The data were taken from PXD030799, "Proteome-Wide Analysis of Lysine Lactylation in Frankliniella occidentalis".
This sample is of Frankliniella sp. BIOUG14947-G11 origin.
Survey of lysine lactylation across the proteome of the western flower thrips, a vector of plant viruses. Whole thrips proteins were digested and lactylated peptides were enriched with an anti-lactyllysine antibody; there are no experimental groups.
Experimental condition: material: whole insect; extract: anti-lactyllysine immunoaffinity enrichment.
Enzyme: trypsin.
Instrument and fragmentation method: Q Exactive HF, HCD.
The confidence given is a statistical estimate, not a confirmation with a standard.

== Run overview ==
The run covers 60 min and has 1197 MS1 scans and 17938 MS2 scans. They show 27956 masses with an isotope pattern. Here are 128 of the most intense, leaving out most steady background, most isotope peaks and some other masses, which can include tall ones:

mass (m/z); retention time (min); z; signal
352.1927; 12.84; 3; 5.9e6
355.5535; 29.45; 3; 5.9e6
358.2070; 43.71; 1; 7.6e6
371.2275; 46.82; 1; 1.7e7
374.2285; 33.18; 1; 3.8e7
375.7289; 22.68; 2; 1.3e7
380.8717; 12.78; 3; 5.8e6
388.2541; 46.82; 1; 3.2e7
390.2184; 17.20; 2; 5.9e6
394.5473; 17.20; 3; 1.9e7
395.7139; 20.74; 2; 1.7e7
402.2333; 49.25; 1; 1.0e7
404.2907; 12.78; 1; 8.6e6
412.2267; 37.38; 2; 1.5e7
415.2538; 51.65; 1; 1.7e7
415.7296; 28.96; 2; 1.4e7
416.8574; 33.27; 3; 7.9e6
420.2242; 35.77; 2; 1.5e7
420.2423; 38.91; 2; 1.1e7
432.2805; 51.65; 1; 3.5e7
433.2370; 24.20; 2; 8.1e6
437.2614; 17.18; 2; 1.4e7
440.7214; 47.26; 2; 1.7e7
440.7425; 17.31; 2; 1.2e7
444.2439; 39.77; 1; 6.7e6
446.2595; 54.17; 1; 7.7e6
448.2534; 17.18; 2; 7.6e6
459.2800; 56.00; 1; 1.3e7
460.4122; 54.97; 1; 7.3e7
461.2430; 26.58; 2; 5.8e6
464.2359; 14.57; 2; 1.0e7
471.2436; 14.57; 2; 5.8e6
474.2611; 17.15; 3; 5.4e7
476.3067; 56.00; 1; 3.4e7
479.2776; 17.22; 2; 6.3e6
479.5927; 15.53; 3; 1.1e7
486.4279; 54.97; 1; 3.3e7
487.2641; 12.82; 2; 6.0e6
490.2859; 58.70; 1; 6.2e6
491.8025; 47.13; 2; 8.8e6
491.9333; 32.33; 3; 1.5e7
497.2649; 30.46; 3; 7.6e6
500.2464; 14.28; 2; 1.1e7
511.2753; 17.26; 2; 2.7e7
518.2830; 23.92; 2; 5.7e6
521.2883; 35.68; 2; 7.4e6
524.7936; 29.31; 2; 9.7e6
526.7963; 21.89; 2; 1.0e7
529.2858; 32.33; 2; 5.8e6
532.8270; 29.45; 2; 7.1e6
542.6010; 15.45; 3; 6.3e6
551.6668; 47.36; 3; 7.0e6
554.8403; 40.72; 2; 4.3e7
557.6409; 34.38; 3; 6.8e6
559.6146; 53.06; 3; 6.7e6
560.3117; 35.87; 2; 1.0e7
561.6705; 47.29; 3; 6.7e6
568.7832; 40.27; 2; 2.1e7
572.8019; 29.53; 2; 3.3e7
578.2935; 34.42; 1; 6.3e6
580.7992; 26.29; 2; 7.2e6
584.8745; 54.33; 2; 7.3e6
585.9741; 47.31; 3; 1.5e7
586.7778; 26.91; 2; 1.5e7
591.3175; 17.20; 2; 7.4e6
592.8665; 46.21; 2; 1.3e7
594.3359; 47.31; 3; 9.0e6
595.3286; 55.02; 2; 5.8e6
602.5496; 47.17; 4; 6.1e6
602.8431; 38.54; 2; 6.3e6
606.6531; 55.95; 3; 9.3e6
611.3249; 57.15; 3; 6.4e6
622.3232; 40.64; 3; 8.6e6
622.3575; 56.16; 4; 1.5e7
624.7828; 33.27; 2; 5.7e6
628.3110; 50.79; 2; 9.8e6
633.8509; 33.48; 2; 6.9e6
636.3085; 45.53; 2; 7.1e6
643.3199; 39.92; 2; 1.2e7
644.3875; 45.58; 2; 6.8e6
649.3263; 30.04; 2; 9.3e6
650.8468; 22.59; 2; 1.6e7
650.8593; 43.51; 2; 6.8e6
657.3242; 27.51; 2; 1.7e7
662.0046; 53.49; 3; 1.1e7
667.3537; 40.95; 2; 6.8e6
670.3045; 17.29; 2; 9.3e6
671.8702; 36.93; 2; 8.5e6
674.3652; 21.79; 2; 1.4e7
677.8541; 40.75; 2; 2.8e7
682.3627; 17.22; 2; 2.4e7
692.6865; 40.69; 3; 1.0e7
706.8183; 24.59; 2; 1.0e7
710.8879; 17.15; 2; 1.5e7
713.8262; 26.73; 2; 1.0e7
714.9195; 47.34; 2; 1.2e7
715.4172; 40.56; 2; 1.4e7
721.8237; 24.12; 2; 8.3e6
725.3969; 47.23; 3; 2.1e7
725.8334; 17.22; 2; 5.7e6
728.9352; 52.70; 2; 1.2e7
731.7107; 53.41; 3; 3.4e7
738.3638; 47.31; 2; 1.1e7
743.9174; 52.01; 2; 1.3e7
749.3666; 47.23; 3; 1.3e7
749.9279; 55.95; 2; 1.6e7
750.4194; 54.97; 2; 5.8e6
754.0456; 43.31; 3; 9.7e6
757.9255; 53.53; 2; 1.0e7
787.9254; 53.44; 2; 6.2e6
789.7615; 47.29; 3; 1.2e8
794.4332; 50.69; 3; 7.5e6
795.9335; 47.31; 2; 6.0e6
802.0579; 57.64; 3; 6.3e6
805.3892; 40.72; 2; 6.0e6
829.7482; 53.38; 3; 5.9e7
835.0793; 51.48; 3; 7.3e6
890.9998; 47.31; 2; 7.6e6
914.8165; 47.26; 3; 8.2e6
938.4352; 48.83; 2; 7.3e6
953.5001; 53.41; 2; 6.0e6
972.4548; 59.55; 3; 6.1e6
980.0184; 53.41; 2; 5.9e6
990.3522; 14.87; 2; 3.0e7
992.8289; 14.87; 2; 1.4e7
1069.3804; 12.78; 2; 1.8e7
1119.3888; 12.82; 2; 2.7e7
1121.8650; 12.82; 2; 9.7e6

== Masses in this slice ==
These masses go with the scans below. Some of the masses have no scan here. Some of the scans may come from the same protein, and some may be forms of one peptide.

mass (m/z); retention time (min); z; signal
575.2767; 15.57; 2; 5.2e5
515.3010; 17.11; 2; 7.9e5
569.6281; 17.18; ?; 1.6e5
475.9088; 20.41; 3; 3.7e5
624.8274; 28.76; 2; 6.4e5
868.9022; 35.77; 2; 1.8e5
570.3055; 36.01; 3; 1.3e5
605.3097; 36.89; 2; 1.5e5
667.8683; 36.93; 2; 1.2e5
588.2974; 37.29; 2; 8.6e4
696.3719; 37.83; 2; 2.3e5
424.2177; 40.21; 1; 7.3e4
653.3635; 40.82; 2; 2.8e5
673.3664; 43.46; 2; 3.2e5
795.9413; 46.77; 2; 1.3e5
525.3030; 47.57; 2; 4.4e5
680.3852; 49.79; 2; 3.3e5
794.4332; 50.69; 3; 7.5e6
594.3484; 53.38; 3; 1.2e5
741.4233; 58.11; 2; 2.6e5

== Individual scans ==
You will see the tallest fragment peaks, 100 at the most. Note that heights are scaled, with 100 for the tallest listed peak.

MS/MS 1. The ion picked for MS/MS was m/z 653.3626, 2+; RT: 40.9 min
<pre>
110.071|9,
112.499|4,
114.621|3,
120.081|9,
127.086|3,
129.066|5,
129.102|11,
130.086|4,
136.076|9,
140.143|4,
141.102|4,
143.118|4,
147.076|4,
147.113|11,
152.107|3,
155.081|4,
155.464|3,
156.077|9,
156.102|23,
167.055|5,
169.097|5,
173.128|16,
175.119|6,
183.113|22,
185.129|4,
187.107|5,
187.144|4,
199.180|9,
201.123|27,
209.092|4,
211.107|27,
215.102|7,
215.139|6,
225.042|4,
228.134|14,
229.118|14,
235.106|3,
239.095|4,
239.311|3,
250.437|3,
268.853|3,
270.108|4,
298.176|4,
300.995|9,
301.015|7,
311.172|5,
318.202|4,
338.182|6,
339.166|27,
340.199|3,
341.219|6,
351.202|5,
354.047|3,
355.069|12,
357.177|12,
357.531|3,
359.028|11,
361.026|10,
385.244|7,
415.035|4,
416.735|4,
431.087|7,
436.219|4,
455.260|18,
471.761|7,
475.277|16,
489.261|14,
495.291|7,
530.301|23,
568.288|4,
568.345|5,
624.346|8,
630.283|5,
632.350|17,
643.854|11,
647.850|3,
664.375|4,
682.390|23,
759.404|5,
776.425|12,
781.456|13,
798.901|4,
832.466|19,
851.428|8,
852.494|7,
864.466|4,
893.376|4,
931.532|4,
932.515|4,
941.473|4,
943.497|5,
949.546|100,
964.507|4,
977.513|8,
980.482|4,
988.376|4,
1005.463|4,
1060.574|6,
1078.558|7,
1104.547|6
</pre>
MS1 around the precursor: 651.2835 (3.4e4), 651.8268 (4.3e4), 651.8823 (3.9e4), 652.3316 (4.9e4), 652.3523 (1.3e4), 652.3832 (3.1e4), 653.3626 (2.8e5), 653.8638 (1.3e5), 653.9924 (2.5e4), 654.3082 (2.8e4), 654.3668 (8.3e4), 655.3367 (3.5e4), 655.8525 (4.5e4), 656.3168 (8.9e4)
Matched peaks:
110.071: imm(H)
201.123: a2
211.107: b2-H2O
229.118: b2
318.202: y2
339.166: b3-H2O
357.177: b3
436.219: b4-H2O
455.260: y3
475.277: y8++
495.291: internal PAVNL
568.345: y4
632.350: internal PAVNLH
682.390: y5
781.456: y6
852.494: y7
932.515: y8-NH3
949.546: y8
1060.574: y9-NH3
Top candidate: EVQPAVNLHK[+72.0211]V
Reliability: high

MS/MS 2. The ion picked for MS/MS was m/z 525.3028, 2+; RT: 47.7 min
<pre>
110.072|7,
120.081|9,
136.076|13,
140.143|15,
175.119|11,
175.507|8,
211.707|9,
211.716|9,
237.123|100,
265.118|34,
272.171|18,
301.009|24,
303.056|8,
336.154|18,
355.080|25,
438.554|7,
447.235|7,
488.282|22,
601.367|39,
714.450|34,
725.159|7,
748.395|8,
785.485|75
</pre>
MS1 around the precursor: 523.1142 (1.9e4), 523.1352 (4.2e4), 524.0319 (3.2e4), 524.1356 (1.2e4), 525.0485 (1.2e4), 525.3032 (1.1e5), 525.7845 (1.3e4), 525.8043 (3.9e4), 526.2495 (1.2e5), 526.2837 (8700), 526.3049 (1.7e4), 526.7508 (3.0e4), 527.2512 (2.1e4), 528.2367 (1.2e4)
Matched peaks:
136.076: imm(Y)
175.119: y1
237.123: a2
265.118: b2
336.154: b3
488.282: y4
601.367: y5
714.450: y6
785.485: y7
Top candidate: TYALLLAER
Reliability: very high

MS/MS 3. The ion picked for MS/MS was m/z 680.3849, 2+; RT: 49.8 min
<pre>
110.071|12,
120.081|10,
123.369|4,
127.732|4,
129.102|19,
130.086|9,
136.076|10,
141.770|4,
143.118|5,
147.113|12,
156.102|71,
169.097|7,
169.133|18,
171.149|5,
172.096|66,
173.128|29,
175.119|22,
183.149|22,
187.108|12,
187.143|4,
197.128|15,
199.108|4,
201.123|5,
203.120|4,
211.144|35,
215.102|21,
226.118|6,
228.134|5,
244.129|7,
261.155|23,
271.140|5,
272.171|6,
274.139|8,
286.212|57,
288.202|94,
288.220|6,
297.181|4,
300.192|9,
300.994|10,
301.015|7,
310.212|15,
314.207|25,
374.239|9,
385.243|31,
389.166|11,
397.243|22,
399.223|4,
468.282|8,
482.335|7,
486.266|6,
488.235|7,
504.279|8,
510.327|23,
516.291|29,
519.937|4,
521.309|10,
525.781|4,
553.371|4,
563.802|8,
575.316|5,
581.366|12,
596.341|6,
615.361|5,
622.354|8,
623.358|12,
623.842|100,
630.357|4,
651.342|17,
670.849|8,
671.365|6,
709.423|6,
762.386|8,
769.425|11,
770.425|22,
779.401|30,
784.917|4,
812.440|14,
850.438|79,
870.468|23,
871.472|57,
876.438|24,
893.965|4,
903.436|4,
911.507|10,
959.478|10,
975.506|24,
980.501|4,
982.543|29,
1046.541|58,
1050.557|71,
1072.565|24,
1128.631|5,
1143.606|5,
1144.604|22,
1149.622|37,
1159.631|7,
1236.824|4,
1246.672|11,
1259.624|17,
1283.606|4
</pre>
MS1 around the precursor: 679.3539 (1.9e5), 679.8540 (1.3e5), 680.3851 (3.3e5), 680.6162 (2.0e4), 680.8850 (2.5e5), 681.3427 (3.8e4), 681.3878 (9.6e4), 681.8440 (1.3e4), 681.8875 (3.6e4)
Matched peaks:
120.081: imm(F)
175.119: y1
183.149: a2
211.144: b2
288.202: y2
310.212: b3
397.243: internal PVK[+72.0211]
468.282: internal PVK[+72.0211]A
482.335: a4
486.266: y4-H2O
504.279: y4
510.327: b4
525.781: y8++
553.371: a5
575.316: y9++
581.366: b5
596.341: internal PVK[+72.0211]AQ
623.842: y10++
651.342: y5
709.423: b6
779.401: y6
850.438: y7
1050.557: y8
1072.565: b9
1149.622: y9
1246.672: y10
Top candidate: LPVK[+72.0211]AQFTDIR
Reliability: high

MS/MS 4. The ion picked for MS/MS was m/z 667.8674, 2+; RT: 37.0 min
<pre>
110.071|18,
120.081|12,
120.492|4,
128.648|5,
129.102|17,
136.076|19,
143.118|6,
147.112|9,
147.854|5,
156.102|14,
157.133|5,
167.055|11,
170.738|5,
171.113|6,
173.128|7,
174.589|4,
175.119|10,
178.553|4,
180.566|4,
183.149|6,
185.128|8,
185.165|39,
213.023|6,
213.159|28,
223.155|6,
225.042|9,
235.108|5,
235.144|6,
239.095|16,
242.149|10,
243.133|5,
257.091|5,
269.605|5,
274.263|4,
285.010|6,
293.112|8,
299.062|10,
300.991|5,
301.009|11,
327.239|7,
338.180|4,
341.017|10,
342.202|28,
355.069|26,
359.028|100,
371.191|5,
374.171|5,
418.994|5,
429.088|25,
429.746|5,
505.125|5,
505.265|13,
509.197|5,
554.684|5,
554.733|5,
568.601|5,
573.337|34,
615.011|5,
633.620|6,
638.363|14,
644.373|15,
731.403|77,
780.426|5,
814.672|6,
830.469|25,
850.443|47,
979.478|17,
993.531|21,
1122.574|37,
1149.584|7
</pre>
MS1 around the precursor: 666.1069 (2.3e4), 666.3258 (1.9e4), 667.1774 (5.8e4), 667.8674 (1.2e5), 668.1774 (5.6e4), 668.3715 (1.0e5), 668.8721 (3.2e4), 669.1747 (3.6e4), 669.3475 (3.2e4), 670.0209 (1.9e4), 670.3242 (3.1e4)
Matched peaks:
136.076: imm(Y)
175.119: y1
185.165: a2
213.159: b2
342.202: b3
505.265: b4
573.337: y4
644.373: y5
731.403: y6
830.469: y7
993.531: y8
1122.574: y9
Top candidate: VIEYVSAPTK[+72.0211]R
Reliability: high

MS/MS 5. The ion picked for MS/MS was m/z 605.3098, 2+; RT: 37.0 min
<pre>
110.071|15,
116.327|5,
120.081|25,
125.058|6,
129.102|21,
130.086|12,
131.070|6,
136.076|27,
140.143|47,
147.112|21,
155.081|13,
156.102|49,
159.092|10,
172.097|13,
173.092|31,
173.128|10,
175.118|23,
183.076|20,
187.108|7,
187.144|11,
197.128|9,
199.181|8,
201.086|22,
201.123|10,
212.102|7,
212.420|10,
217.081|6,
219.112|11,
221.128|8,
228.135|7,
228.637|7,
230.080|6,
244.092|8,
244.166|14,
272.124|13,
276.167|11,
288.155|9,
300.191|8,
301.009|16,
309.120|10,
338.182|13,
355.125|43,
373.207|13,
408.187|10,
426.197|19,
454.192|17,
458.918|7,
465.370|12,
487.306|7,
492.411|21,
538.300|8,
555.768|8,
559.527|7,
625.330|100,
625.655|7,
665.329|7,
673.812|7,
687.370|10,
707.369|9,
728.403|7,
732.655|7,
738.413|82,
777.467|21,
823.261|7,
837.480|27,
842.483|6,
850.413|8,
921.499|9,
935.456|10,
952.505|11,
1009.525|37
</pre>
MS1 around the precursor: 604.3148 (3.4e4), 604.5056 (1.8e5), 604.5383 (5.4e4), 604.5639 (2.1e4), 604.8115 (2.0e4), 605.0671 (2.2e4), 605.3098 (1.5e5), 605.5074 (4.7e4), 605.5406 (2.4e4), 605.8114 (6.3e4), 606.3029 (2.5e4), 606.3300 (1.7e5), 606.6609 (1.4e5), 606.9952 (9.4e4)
Matched peaks:
136.076: imm(Y)
173.092: a2
173.128: internal IS-CO
175.118: y1
183.076: b2-H2O
201.086: b2
201.123: internal IS
244.092: internal AGD
272.124: internal GDV
288.155: internal SK[+72.0211]
300.191: internal VIS
338.182: y2
355.125: b4-H2O
454.192: b5-H2O
538.300: y3
625.330: y4
738.413: y5
837.480: y6
952.505: y7
1009.525: y8
Top candidate: EAGDVISK[+72.0211]YR
Reliability: high

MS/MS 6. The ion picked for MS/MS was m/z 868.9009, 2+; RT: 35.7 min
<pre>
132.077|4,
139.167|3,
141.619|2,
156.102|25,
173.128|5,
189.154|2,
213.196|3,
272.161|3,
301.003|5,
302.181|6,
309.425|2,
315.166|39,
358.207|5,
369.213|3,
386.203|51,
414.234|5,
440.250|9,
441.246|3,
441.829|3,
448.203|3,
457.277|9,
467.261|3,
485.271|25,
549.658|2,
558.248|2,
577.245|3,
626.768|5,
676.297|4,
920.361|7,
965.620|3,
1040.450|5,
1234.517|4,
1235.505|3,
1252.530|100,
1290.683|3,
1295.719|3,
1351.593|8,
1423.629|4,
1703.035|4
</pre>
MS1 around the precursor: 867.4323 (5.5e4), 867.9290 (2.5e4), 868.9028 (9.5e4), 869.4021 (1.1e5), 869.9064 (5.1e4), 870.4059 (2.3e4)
Matched peaks:
272.161: internal K[+72.0211]A
315.166: b3
358.207: a4
386.203: b4
448.203: y4
457.277: a5
467.261: b5-H2O
485.271: b5
577.245: y5
626.768: y11++
676.297: y12++
1040.450: y9
1234.517: y11-H2O
1235.505: y11-NH3
1252.530: y11
1351.593: y12
Top candidate: GGK[+72.0211]AVPDYNSVEDGEK
Reliability: low

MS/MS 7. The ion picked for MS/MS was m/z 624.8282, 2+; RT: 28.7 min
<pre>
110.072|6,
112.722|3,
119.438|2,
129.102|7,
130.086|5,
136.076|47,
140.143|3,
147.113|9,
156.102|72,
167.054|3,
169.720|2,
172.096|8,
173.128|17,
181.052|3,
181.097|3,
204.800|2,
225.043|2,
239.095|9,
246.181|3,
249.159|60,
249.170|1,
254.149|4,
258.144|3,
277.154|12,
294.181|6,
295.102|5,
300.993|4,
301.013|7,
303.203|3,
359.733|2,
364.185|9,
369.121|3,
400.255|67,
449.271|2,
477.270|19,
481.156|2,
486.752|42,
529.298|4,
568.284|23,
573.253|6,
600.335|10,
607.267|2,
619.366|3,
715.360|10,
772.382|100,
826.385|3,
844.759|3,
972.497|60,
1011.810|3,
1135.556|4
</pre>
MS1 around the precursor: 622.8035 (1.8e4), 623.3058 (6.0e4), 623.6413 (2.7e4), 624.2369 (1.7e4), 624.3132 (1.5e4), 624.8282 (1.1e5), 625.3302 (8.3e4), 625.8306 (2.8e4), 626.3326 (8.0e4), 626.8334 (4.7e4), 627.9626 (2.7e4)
Matched peaks:
129.102: y1-H2O
130.086: y1-NH3
136.076: imm(Y)
147.113: y1
246.181: y2
249.159: a2
254.149: internal PGV
258.144: internal K[+72.0211]G
277.154: b2
303.203: y3
364.185: internal YK[+72.0211]
400.255: y4
449.271: a3
477.270: b3
486.752: y9++
529.298: y5
568.284: y10++
600.335: y6
715.360: y7
772.382: y8
972.497: y9
1135.556: y10
Top candidate: LYK[+72.0211]GDAEPGVK
Reliability: high

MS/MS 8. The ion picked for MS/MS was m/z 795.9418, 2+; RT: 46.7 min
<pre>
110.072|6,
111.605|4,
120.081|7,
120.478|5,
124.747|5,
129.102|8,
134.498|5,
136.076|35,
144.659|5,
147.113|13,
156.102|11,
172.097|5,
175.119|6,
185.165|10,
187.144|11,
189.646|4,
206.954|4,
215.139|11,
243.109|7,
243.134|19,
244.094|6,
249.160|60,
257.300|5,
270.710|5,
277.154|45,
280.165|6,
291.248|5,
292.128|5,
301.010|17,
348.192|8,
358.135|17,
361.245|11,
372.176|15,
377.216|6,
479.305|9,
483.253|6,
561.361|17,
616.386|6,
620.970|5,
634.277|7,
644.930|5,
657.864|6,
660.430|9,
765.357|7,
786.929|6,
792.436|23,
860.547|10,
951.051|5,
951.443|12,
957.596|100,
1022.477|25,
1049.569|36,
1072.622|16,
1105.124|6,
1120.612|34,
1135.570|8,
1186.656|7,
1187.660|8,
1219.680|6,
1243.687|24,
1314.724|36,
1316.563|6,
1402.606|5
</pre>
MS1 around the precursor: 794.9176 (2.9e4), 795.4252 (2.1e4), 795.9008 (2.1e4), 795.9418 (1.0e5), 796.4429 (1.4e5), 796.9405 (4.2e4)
Matched peaks:
129.102: y1-H2O
136.076: imm(Y)
147.113: y1
187.144: internal TI-CO
215.139: internal TI
243.109: internal AGN
249.160: a2
277.154: b2
292.128: internal YAG
348.192: b3
358.135: internal AGND
361.245: y3
479.305: y8++
561.361: y4
634.277: b6
657.864: y12++
660.430: y5
786.929: prec-H2O++
860.547: y7
957.596: y8
1072.622: y9
1186.656: y10
1187.660: y10 isotope
1243.687: y11
1314.724: y12
Top candidate: LYAGNDPSLVK[+72.0211]TIK
Reliability: high

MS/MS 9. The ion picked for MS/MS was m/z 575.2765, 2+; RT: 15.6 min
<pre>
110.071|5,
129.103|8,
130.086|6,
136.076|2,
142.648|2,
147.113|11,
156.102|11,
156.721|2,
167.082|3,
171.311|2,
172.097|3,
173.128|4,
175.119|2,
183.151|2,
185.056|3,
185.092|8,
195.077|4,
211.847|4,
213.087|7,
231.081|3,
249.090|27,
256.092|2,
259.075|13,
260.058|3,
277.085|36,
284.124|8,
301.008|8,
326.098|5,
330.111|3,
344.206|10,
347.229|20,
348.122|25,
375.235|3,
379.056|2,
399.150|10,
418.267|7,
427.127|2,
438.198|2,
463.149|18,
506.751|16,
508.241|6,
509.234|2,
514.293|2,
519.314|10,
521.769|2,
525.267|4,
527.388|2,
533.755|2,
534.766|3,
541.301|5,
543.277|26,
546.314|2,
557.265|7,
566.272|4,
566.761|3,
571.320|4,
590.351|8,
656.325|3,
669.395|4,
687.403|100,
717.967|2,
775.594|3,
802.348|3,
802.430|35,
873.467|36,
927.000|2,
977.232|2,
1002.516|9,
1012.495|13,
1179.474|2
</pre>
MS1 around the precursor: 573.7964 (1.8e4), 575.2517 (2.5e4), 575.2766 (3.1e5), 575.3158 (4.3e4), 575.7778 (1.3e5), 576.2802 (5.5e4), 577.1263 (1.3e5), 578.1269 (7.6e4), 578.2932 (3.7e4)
Matched peaks:
129.103: y1-H2O
130.086: y1-NH3
147.113: y1
213.087: b2-CH4SO
249.090: a2
259.075: b2-H2O
277.085: b2
284.124: b3-CH4SO
330.111: b3-H2O
344.206: y6++
347.229: y2
348.122: b3
399.150: b4-CH4SO
418.267: y3
463.149: b4
519.314: y4
541.301: internal PATAK[+72.0211]
543.277: prec-CH4SO++
566.272: prec-H2O++
566.761: prec-NH3++
590.351: y5
669.395: y6-H2O
687.403: y6
802.430: y7
873.467: y8
1002.516: y9
Top candidate: M[+15.9949]EADPATAK[+72.0211]K
Reliability: high

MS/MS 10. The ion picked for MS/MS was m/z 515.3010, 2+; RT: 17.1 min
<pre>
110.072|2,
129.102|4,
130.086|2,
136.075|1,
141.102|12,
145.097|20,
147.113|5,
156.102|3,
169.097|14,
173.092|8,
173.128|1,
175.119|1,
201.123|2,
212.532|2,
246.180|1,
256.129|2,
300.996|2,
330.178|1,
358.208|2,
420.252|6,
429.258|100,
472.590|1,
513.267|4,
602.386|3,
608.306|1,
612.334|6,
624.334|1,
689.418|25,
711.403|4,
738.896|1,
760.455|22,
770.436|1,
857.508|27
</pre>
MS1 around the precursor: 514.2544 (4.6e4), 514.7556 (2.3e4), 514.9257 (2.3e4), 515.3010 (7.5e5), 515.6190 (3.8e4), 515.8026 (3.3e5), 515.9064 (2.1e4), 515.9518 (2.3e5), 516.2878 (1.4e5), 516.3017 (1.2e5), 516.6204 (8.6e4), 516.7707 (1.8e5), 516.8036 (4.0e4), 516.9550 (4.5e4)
Matched peaks:
129.102: y1-H2O
130.086: y1-NH3
141.102: internal AP-CO
145.097: a2
147.113: y1
169.097: internal AP
173.092: b2
246.180: y2
256.129: internal PAS
420.252: y8-H2O++
429.258: y8++
513.267: internal PASGK[+72.0211]
602.386: y5
612.334: internal PASGK[+72.0211]V
689.418: y6
760.455: y7
857.508: y8
Top candidate: TAPASGK[+72.0211]VVK
Reliability: high

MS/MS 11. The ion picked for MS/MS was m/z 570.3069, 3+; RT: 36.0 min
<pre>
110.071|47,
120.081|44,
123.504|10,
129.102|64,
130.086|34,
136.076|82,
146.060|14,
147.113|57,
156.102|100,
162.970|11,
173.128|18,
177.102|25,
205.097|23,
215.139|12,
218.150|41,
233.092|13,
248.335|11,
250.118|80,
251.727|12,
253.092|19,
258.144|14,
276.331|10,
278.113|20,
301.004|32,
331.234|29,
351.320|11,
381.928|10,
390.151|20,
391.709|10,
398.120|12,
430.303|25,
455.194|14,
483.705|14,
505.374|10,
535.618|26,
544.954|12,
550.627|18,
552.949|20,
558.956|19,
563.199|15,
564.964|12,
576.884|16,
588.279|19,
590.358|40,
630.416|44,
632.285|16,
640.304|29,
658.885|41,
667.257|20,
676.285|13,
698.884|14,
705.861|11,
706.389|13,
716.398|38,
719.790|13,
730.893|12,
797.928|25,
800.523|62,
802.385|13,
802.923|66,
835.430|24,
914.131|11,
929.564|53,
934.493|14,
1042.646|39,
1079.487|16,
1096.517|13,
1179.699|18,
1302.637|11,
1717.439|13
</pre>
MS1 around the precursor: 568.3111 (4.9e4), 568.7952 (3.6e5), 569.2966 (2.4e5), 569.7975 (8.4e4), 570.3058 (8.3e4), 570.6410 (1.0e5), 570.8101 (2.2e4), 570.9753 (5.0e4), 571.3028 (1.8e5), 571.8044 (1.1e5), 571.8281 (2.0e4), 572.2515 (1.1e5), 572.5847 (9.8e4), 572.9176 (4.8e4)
Matched peaks:
110.071: imm(H)
129.102: y1-H2O
130.086: y1-NH3
136.076: imm(Y)
147.113: y1
218.150: y2
250.118: a2
253.092: internal DH
278.113: b2
331.234: y3
390.151: internal DHH
430.303: y4
455.194: b7++
483.705: b8++
590.358: y10++
630.416: y5
640.304: b10++
658.885: y11++
667.257: b5
716.398: y12++
797.928: y13++
800.523: y7
929.564: y8
1042.646: y9
1079.487: b9
1179.699: y10
Top candidate: NYDHHLEGIK[+72.0211]VLAK
Reliability: high

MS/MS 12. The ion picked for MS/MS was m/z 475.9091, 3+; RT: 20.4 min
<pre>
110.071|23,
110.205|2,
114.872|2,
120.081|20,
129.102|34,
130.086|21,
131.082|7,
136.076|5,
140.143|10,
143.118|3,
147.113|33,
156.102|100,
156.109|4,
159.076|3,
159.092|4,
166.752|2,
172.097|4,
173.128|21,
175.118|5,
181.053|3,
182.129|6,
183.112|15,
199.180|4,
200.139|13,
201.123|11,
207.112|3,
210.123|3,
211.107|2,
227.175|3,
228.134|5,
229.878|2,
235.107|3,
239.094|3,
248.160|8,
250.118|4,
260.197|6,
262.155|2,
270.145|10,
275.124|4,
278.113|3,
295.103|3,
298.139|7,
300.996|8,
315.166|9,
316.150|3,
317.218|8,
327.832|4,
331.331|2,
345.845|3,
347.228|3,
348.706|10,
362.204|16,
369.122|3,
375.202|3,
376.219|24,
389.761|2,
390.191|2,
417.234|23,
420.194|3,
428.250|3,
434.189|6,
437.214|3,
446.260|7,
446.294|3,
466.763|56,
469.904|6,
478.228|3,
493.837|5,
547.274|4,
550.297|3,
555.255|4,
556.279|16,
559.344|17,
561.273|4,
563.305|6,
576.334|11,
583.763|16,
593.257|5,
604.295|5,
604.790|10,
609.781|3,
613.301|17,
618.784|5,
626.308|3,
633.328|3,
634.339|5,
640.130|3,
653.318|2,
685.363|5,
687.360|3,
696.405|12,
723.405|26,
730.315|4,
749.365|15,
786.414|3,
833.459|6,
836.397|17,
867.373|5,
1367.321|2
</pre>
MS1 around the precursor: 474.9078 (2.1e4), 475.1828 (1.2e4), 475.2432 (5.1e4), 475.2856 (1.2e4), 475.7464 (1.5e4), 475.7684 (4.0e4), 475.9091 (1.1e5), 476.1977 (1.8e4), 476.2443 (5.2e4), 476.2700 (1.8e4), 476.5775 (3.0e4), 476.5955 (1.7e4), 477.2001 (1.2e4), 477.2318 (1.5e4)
Matched peaks:
110.071: imm(H)
129.102: y1-H2O
130.086: y1-NH3
136.076: imm(Y)
147.113: y1
173.128: a1
260.197: y2
298.139: b2-NH3
315.166: b2
317.218: y3
348.706: y6++
417.234: y7++
428.250: y4-H2O
434.189: b6++
437.214: internal HLEG
446.260: y4
469.904: prec-H2O+++
478.228: b3
547.274: y9-H2O++
555.255: b8++
556.279: y9++
559.344: y5
583.763: b9++
593.257: b4
604.295: y10-H2O++
604.790: y10-NH3++
613.301: y10++
696.405: y6
730.315: b5
833.459: y7
867.373: b6
Top candidate: K[+72.0211]NYDHHLEGIK
Reliability: high

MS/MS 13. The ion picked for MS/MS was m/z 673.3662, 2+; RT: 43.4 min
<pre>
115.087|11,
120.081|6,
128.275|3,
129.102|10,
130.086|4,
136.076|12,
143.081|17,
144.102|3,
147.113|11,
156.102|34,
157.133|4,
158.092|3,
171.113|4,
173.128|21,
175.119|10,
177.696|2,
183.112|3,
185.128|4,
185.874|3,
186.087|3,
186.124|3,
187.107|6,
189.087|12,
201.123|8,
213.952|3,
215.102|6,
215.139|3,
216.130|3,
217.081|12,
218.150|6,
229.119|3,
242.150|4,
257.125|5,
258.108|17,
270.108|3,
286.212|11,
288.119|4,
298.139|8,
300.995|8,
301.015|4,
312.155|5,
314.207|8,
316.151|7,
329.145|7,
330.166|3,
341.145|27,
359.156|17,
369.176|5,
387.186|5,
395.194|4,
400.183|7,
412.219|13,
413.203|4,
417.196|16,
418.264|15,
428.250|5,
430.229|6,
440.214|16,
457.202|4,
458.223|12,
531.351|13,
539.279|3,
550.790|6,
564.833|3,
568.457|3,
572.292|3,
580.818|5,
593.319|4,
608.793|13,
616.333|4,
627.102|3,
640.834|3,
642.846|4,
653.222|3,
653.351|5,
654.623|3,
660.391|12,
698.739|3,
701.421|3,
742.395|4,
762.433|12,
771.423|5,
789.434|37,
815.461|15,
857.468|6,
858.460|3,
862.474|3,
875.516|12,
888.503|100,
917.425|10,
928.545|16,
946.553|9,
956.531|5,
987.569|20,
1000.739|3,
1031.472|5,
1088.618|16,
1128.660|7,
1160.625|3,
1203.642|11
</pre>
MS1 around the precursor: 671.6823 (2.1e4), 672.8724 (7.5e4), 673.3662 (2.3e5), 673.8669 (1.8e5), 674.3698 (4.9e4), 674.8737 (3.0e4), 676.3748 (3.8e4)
Matched peaks:
115.087: a2
129.102: y1-H2O
130.086: y1-NH3
143.081: b2
147.113: y1
189.087: internal DT-CO
201.123: y2-NH3
217.081: internal DT
218.150: y2
229.119: internal VE
258.108: b3
270.108: internal ADT-H2O
286.212: internal IK[+72.0211]-CO
288.119: internal ADT
298.139: internal DTV-H2O
314.207: internal IK[+72.0211]
316.151: internal DTV
341.145: b4-H2O
359.156: b4
387.186: internal ADTV
418.264: y3
430.229: a5
440.214: b5-H2O
458.223: b5
531.351: y4
539.279: b6-H2O
572.292: internal EEIK[+72.0211]
593.319: y10-H2O++
660.391: y5
771.423: y6-H2O
789.434: y6
888.503: y7
987.569: y8
1088.618: y9
1203.642: y10
Top candidate: AADTVVEEIK[+72.0211]AK
Reliability: high

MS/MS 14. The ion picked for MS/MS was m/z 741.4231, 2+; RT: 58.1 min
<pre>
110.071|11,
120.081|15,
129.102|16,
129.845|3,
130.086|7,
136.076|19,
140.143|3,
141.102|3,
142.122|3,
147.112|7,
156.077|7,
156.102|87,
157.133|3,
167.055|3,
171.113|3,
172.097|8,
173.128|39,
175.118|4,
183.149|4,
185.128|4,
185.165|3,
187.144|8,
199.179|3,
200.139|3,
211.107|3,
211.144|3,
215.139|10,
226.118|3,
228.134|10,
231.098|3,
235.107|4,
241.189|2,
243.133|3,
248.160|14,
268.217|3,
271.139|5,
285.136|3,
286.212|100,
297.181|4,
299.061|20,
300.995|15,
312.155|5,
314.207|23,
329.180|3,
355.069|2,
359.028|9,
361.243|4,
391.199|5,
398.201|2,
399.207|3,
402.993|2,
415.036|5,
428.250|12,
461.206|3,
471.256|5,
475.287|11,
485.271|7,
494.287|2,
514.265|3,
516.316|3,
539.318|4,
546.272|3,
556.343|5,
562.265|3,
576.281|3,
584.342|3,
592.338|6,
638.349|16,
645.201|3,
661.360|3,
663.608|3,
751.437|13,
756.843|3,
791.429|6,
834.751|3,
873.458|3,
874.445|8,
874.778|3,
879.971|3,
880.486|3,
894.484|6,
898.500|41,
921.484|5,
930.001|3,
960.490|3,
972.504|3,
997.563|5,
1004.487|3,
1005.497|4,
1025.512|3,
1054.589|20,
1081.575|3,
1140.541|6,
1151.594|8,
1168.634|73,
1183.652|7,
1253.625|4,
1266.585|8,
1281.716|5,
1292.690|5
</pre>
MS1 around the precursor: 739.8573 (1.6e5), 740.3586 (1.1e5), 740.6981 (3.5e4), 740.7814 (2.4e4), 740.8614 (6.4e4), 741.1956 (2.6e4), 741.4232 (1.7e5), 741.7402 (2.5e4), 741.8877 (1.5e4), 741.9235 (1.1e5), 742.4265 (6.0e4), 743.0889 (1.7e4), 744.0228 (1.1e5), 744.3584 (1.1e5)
Matched peaks:
120.081: imm(F)
129.102: y1-H2O
130.086: y1-NH3
136.076: imm(Y)
147.112: y1
173.128: a1
187.144: internal IT-CO
200.139: internal IN-CO
215.139: internal IT
228.134: internal IN
248.160: y2
271.139: internal NGV
286.212: a2
297.181: b2-NH3
314.207: b2
329.180: internal NIT
361.243: y3
391.199: internal LYN
428.250: b3
475.287: y4
485.271: b4
556.343: a5
584.342: b5
638.349: y5
751.437: y6
880.486: y7-H2O
898.500: y7
997.563: y8
1054.589: y9
1168.634: y10
1281.716: y11
Top candidate: K[+72.0211]INGVFLYNITK
Reliability: high

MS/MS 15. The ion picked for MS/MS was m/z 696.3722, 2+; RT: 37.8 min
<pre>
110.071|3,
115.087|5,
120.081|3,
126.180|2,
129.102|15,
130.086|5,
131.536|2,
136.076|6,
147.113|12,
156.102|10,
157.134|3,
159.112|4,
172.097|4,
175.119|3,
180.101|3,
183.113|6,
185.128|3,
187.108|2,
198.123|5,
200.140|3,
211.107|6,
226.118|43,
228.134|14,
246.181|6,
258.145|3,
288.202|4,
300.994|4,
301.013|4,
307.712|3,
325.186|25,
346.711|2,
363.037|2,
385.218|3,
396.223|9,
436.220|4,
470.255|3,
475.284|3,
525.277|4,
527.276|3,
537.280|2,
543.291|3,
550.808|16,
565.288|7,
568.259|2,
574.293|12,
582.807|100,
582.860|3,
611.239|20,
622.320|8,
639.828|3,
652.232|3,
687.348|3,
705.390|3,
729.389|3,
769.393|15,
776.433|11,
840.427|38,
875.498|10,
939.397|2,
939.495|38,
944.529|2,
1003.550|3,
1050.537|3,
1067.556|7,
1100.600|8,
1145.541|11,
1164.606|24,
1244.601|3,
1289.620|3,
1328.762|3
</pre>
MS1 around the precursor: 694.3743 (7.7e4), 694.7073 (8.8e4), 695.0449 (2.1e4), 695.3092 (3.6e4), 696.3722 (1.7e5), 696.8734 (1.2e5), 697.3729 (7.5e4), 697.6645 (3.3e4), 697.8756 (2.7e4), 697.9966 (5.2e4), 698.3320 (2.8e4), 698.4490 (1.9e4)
Matched peaks:
120.081: imm(F)
129.102: y1-H2O
130.086: y1-NH3
147.113: y1
198.123: internal PQ-CO
200.140: a2
211.107: b2-NH3
226.118: internal PQ
228.134: b2
258.145: y2-NH3
325.186: b3
396.223: internal PQVA
436.220: b4-NH3
470.255: y7++
475.284: y3
543.291: internal PQVAF
550.808: y9-CH4SO++
574.293: y9-NH3++
582.807: y9++
622.320: y4
639.828: y10++
705.390: y5-CH4SO
769.393: y5
776.433: y6-CH4SO
840.427: y6
875.498: y7-CH4SO
939.495: y7
1003.550: y8-CH4SO
1067.556: y8
1164.606: y9
Top candidate: LNPQVAFM[+15.9949]K[+72.0211]QK
Reliability: high

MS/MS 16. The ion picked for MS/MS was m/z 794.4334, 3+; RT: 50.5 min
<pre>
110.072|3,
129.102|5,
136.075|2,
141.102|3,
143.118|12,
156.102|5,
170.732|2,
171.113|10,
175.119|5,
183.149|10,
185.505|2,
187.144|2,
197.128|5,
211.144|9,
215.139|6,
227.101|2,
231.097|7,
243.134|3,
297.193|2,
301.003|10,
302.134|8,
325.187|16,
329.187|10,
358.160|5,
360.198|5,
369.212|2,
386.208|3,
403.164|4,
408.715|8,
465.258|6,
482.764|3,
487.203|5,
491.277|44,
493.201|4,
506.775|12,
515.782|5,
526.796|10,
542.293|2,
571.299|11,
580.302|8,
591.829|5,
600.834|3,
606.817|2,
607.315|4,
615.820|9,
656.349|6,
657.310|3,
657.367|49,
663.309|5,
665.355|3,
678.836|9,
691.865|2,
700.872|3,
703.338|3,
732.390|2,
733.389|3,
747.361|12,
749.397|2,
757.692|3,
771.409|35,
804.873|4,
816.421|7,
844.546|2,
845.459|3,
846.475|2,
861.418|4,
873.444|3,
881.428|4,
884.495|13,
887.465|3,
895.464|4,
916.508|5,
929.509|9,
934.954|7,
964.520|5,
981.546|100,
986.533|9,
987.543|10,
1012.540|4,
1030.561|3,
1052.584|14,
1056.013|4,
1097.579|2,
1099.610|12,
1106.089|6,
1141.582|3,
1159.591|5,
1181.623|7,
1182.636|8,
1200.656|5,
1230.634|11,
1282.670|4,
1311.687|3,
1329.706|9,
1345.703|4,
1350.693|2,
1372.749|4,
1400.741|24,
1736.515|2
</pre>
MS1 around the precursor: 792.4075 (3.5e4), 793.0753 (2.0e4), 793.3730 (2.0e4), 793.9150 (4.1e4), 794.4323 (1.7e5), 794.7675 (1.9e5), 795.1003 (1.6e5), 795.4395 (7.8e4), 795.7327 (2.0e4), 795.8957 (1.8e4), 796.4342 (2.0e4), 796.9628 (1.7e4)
Matched peaks: no ion series assigned
Top candidate: not identified

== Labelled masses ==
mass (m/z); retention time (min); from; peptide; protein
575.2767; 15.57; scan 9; M[+15.9949]EADPATAK[+72.0211]K; Peroxisomal multifunctional enzyme type 2 (A0A6J1T0A3)
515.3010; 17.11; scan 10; TAPASGK[+72.0211]VVK; Peroxisomal multifunctional enzyme type 2 (A0A6J1T0A3)
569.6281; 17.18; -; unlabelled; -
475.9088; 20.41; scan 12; K[+72.0211]NYDHHLEGIK; NADH dehydrogenase [ubiquinone] 1 alpha subcomplex subunit 10, mitochondrial (A0A6J1SXB8)
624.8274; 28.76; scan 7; LYK[+72.0211]GDAEPGVK; Peroxisomal multifunctional enzyme type 2 (A0A6J1T0A3)
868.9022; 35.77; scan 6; GGK[+72.0211]AVPDYNSVEDGEK (only a guess); Peroxisomal multifunctional enzyme type 2 (A0A6J1T0A3), if the peptide is right
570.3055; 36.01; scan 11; NYDHHLEGIK[+72.0211]VLAK; NADH dehydrogenase [ubiquinone] 1 alpha subcomplex subunit 10, mitochondrial (A0A6J1SXB8)
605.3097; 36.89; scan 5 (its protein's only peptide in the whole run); EAGDVISK[+72.0211]YR; dihydropyrimidinase (A0A6J1T5E2) (rests on one peptide)
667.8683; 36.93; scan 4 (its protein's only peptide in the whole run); VIEYVSAPTK[+72.0211]R; Translation initiation factor IF-2-like (A0A6J1TJQ7) (rests on one peptide)
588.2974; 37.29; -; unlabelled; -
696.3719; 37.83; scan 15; LNPQVAFM[+15.9949]K[+72.0211]QK; Peroxisomal multifunctional enzyme type 2 (A0A6J1T0A3)
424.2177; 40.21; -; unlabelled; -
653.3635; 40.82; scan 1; EVQPAVNLHK[+72.0211]V; Peroxisomal multifunctional enzyme type 2 (A0A6J1T0A3)
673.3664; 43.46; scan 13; AADTVVEEIK[+72.0211]AK; Peroxisomal multifunctional enzyme type 2 (A0A6J1T0A3)
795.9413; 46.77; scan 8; LYAGNDPSLVK[+72.0211]TIK; Peroxisomal multifunctional enzyme type 2 (A0A6J1T0A3)
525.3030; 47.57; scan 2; TYALLLAER; Peroxisomal multifunctional enzyme type 2 (A0A6J1T0A3)
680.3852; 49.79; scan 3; LPVK[+72.0211]AQFTDIR; NADH dehydrogenase [ubiquinone] 1 alpha subcomplex subunit 10, mitochondrial (A0A6J1SXB8)
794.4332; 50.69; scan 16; unlabelled; -
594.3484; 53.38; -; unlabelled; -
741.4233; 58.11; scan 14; K[+72.0211]INGVFLYNITK; Peroxisomal multifunctional enzyme type 2 (A0A6J1T0A3)

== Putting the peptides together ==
- Scans 1, 2, 7, 8, 9, 10, 13, 14 and 15: 9 peptides of Peroxisomal multifunctional enzyme type 2 (LOC113212460, A0A6J1T0A3, Frankliniella occidentalis). These scans cover residues 24-32, 54-65, 305-314, 531-544, 591-601, 619-639, 656-666 and 686-696 of its 719 residues. Scan 6 may belong here too.
- Scans 3, 11 and 12: 3 peptides of NADH dehydrogenase [ubiquinone] 1 alpha subcomplex subunit 10, mitochondrial (LOC113211368, A0A6J1SXB8, Frankliniella occidentalis). These scans cover residues 129-139 and 207-221 of its 387 residues.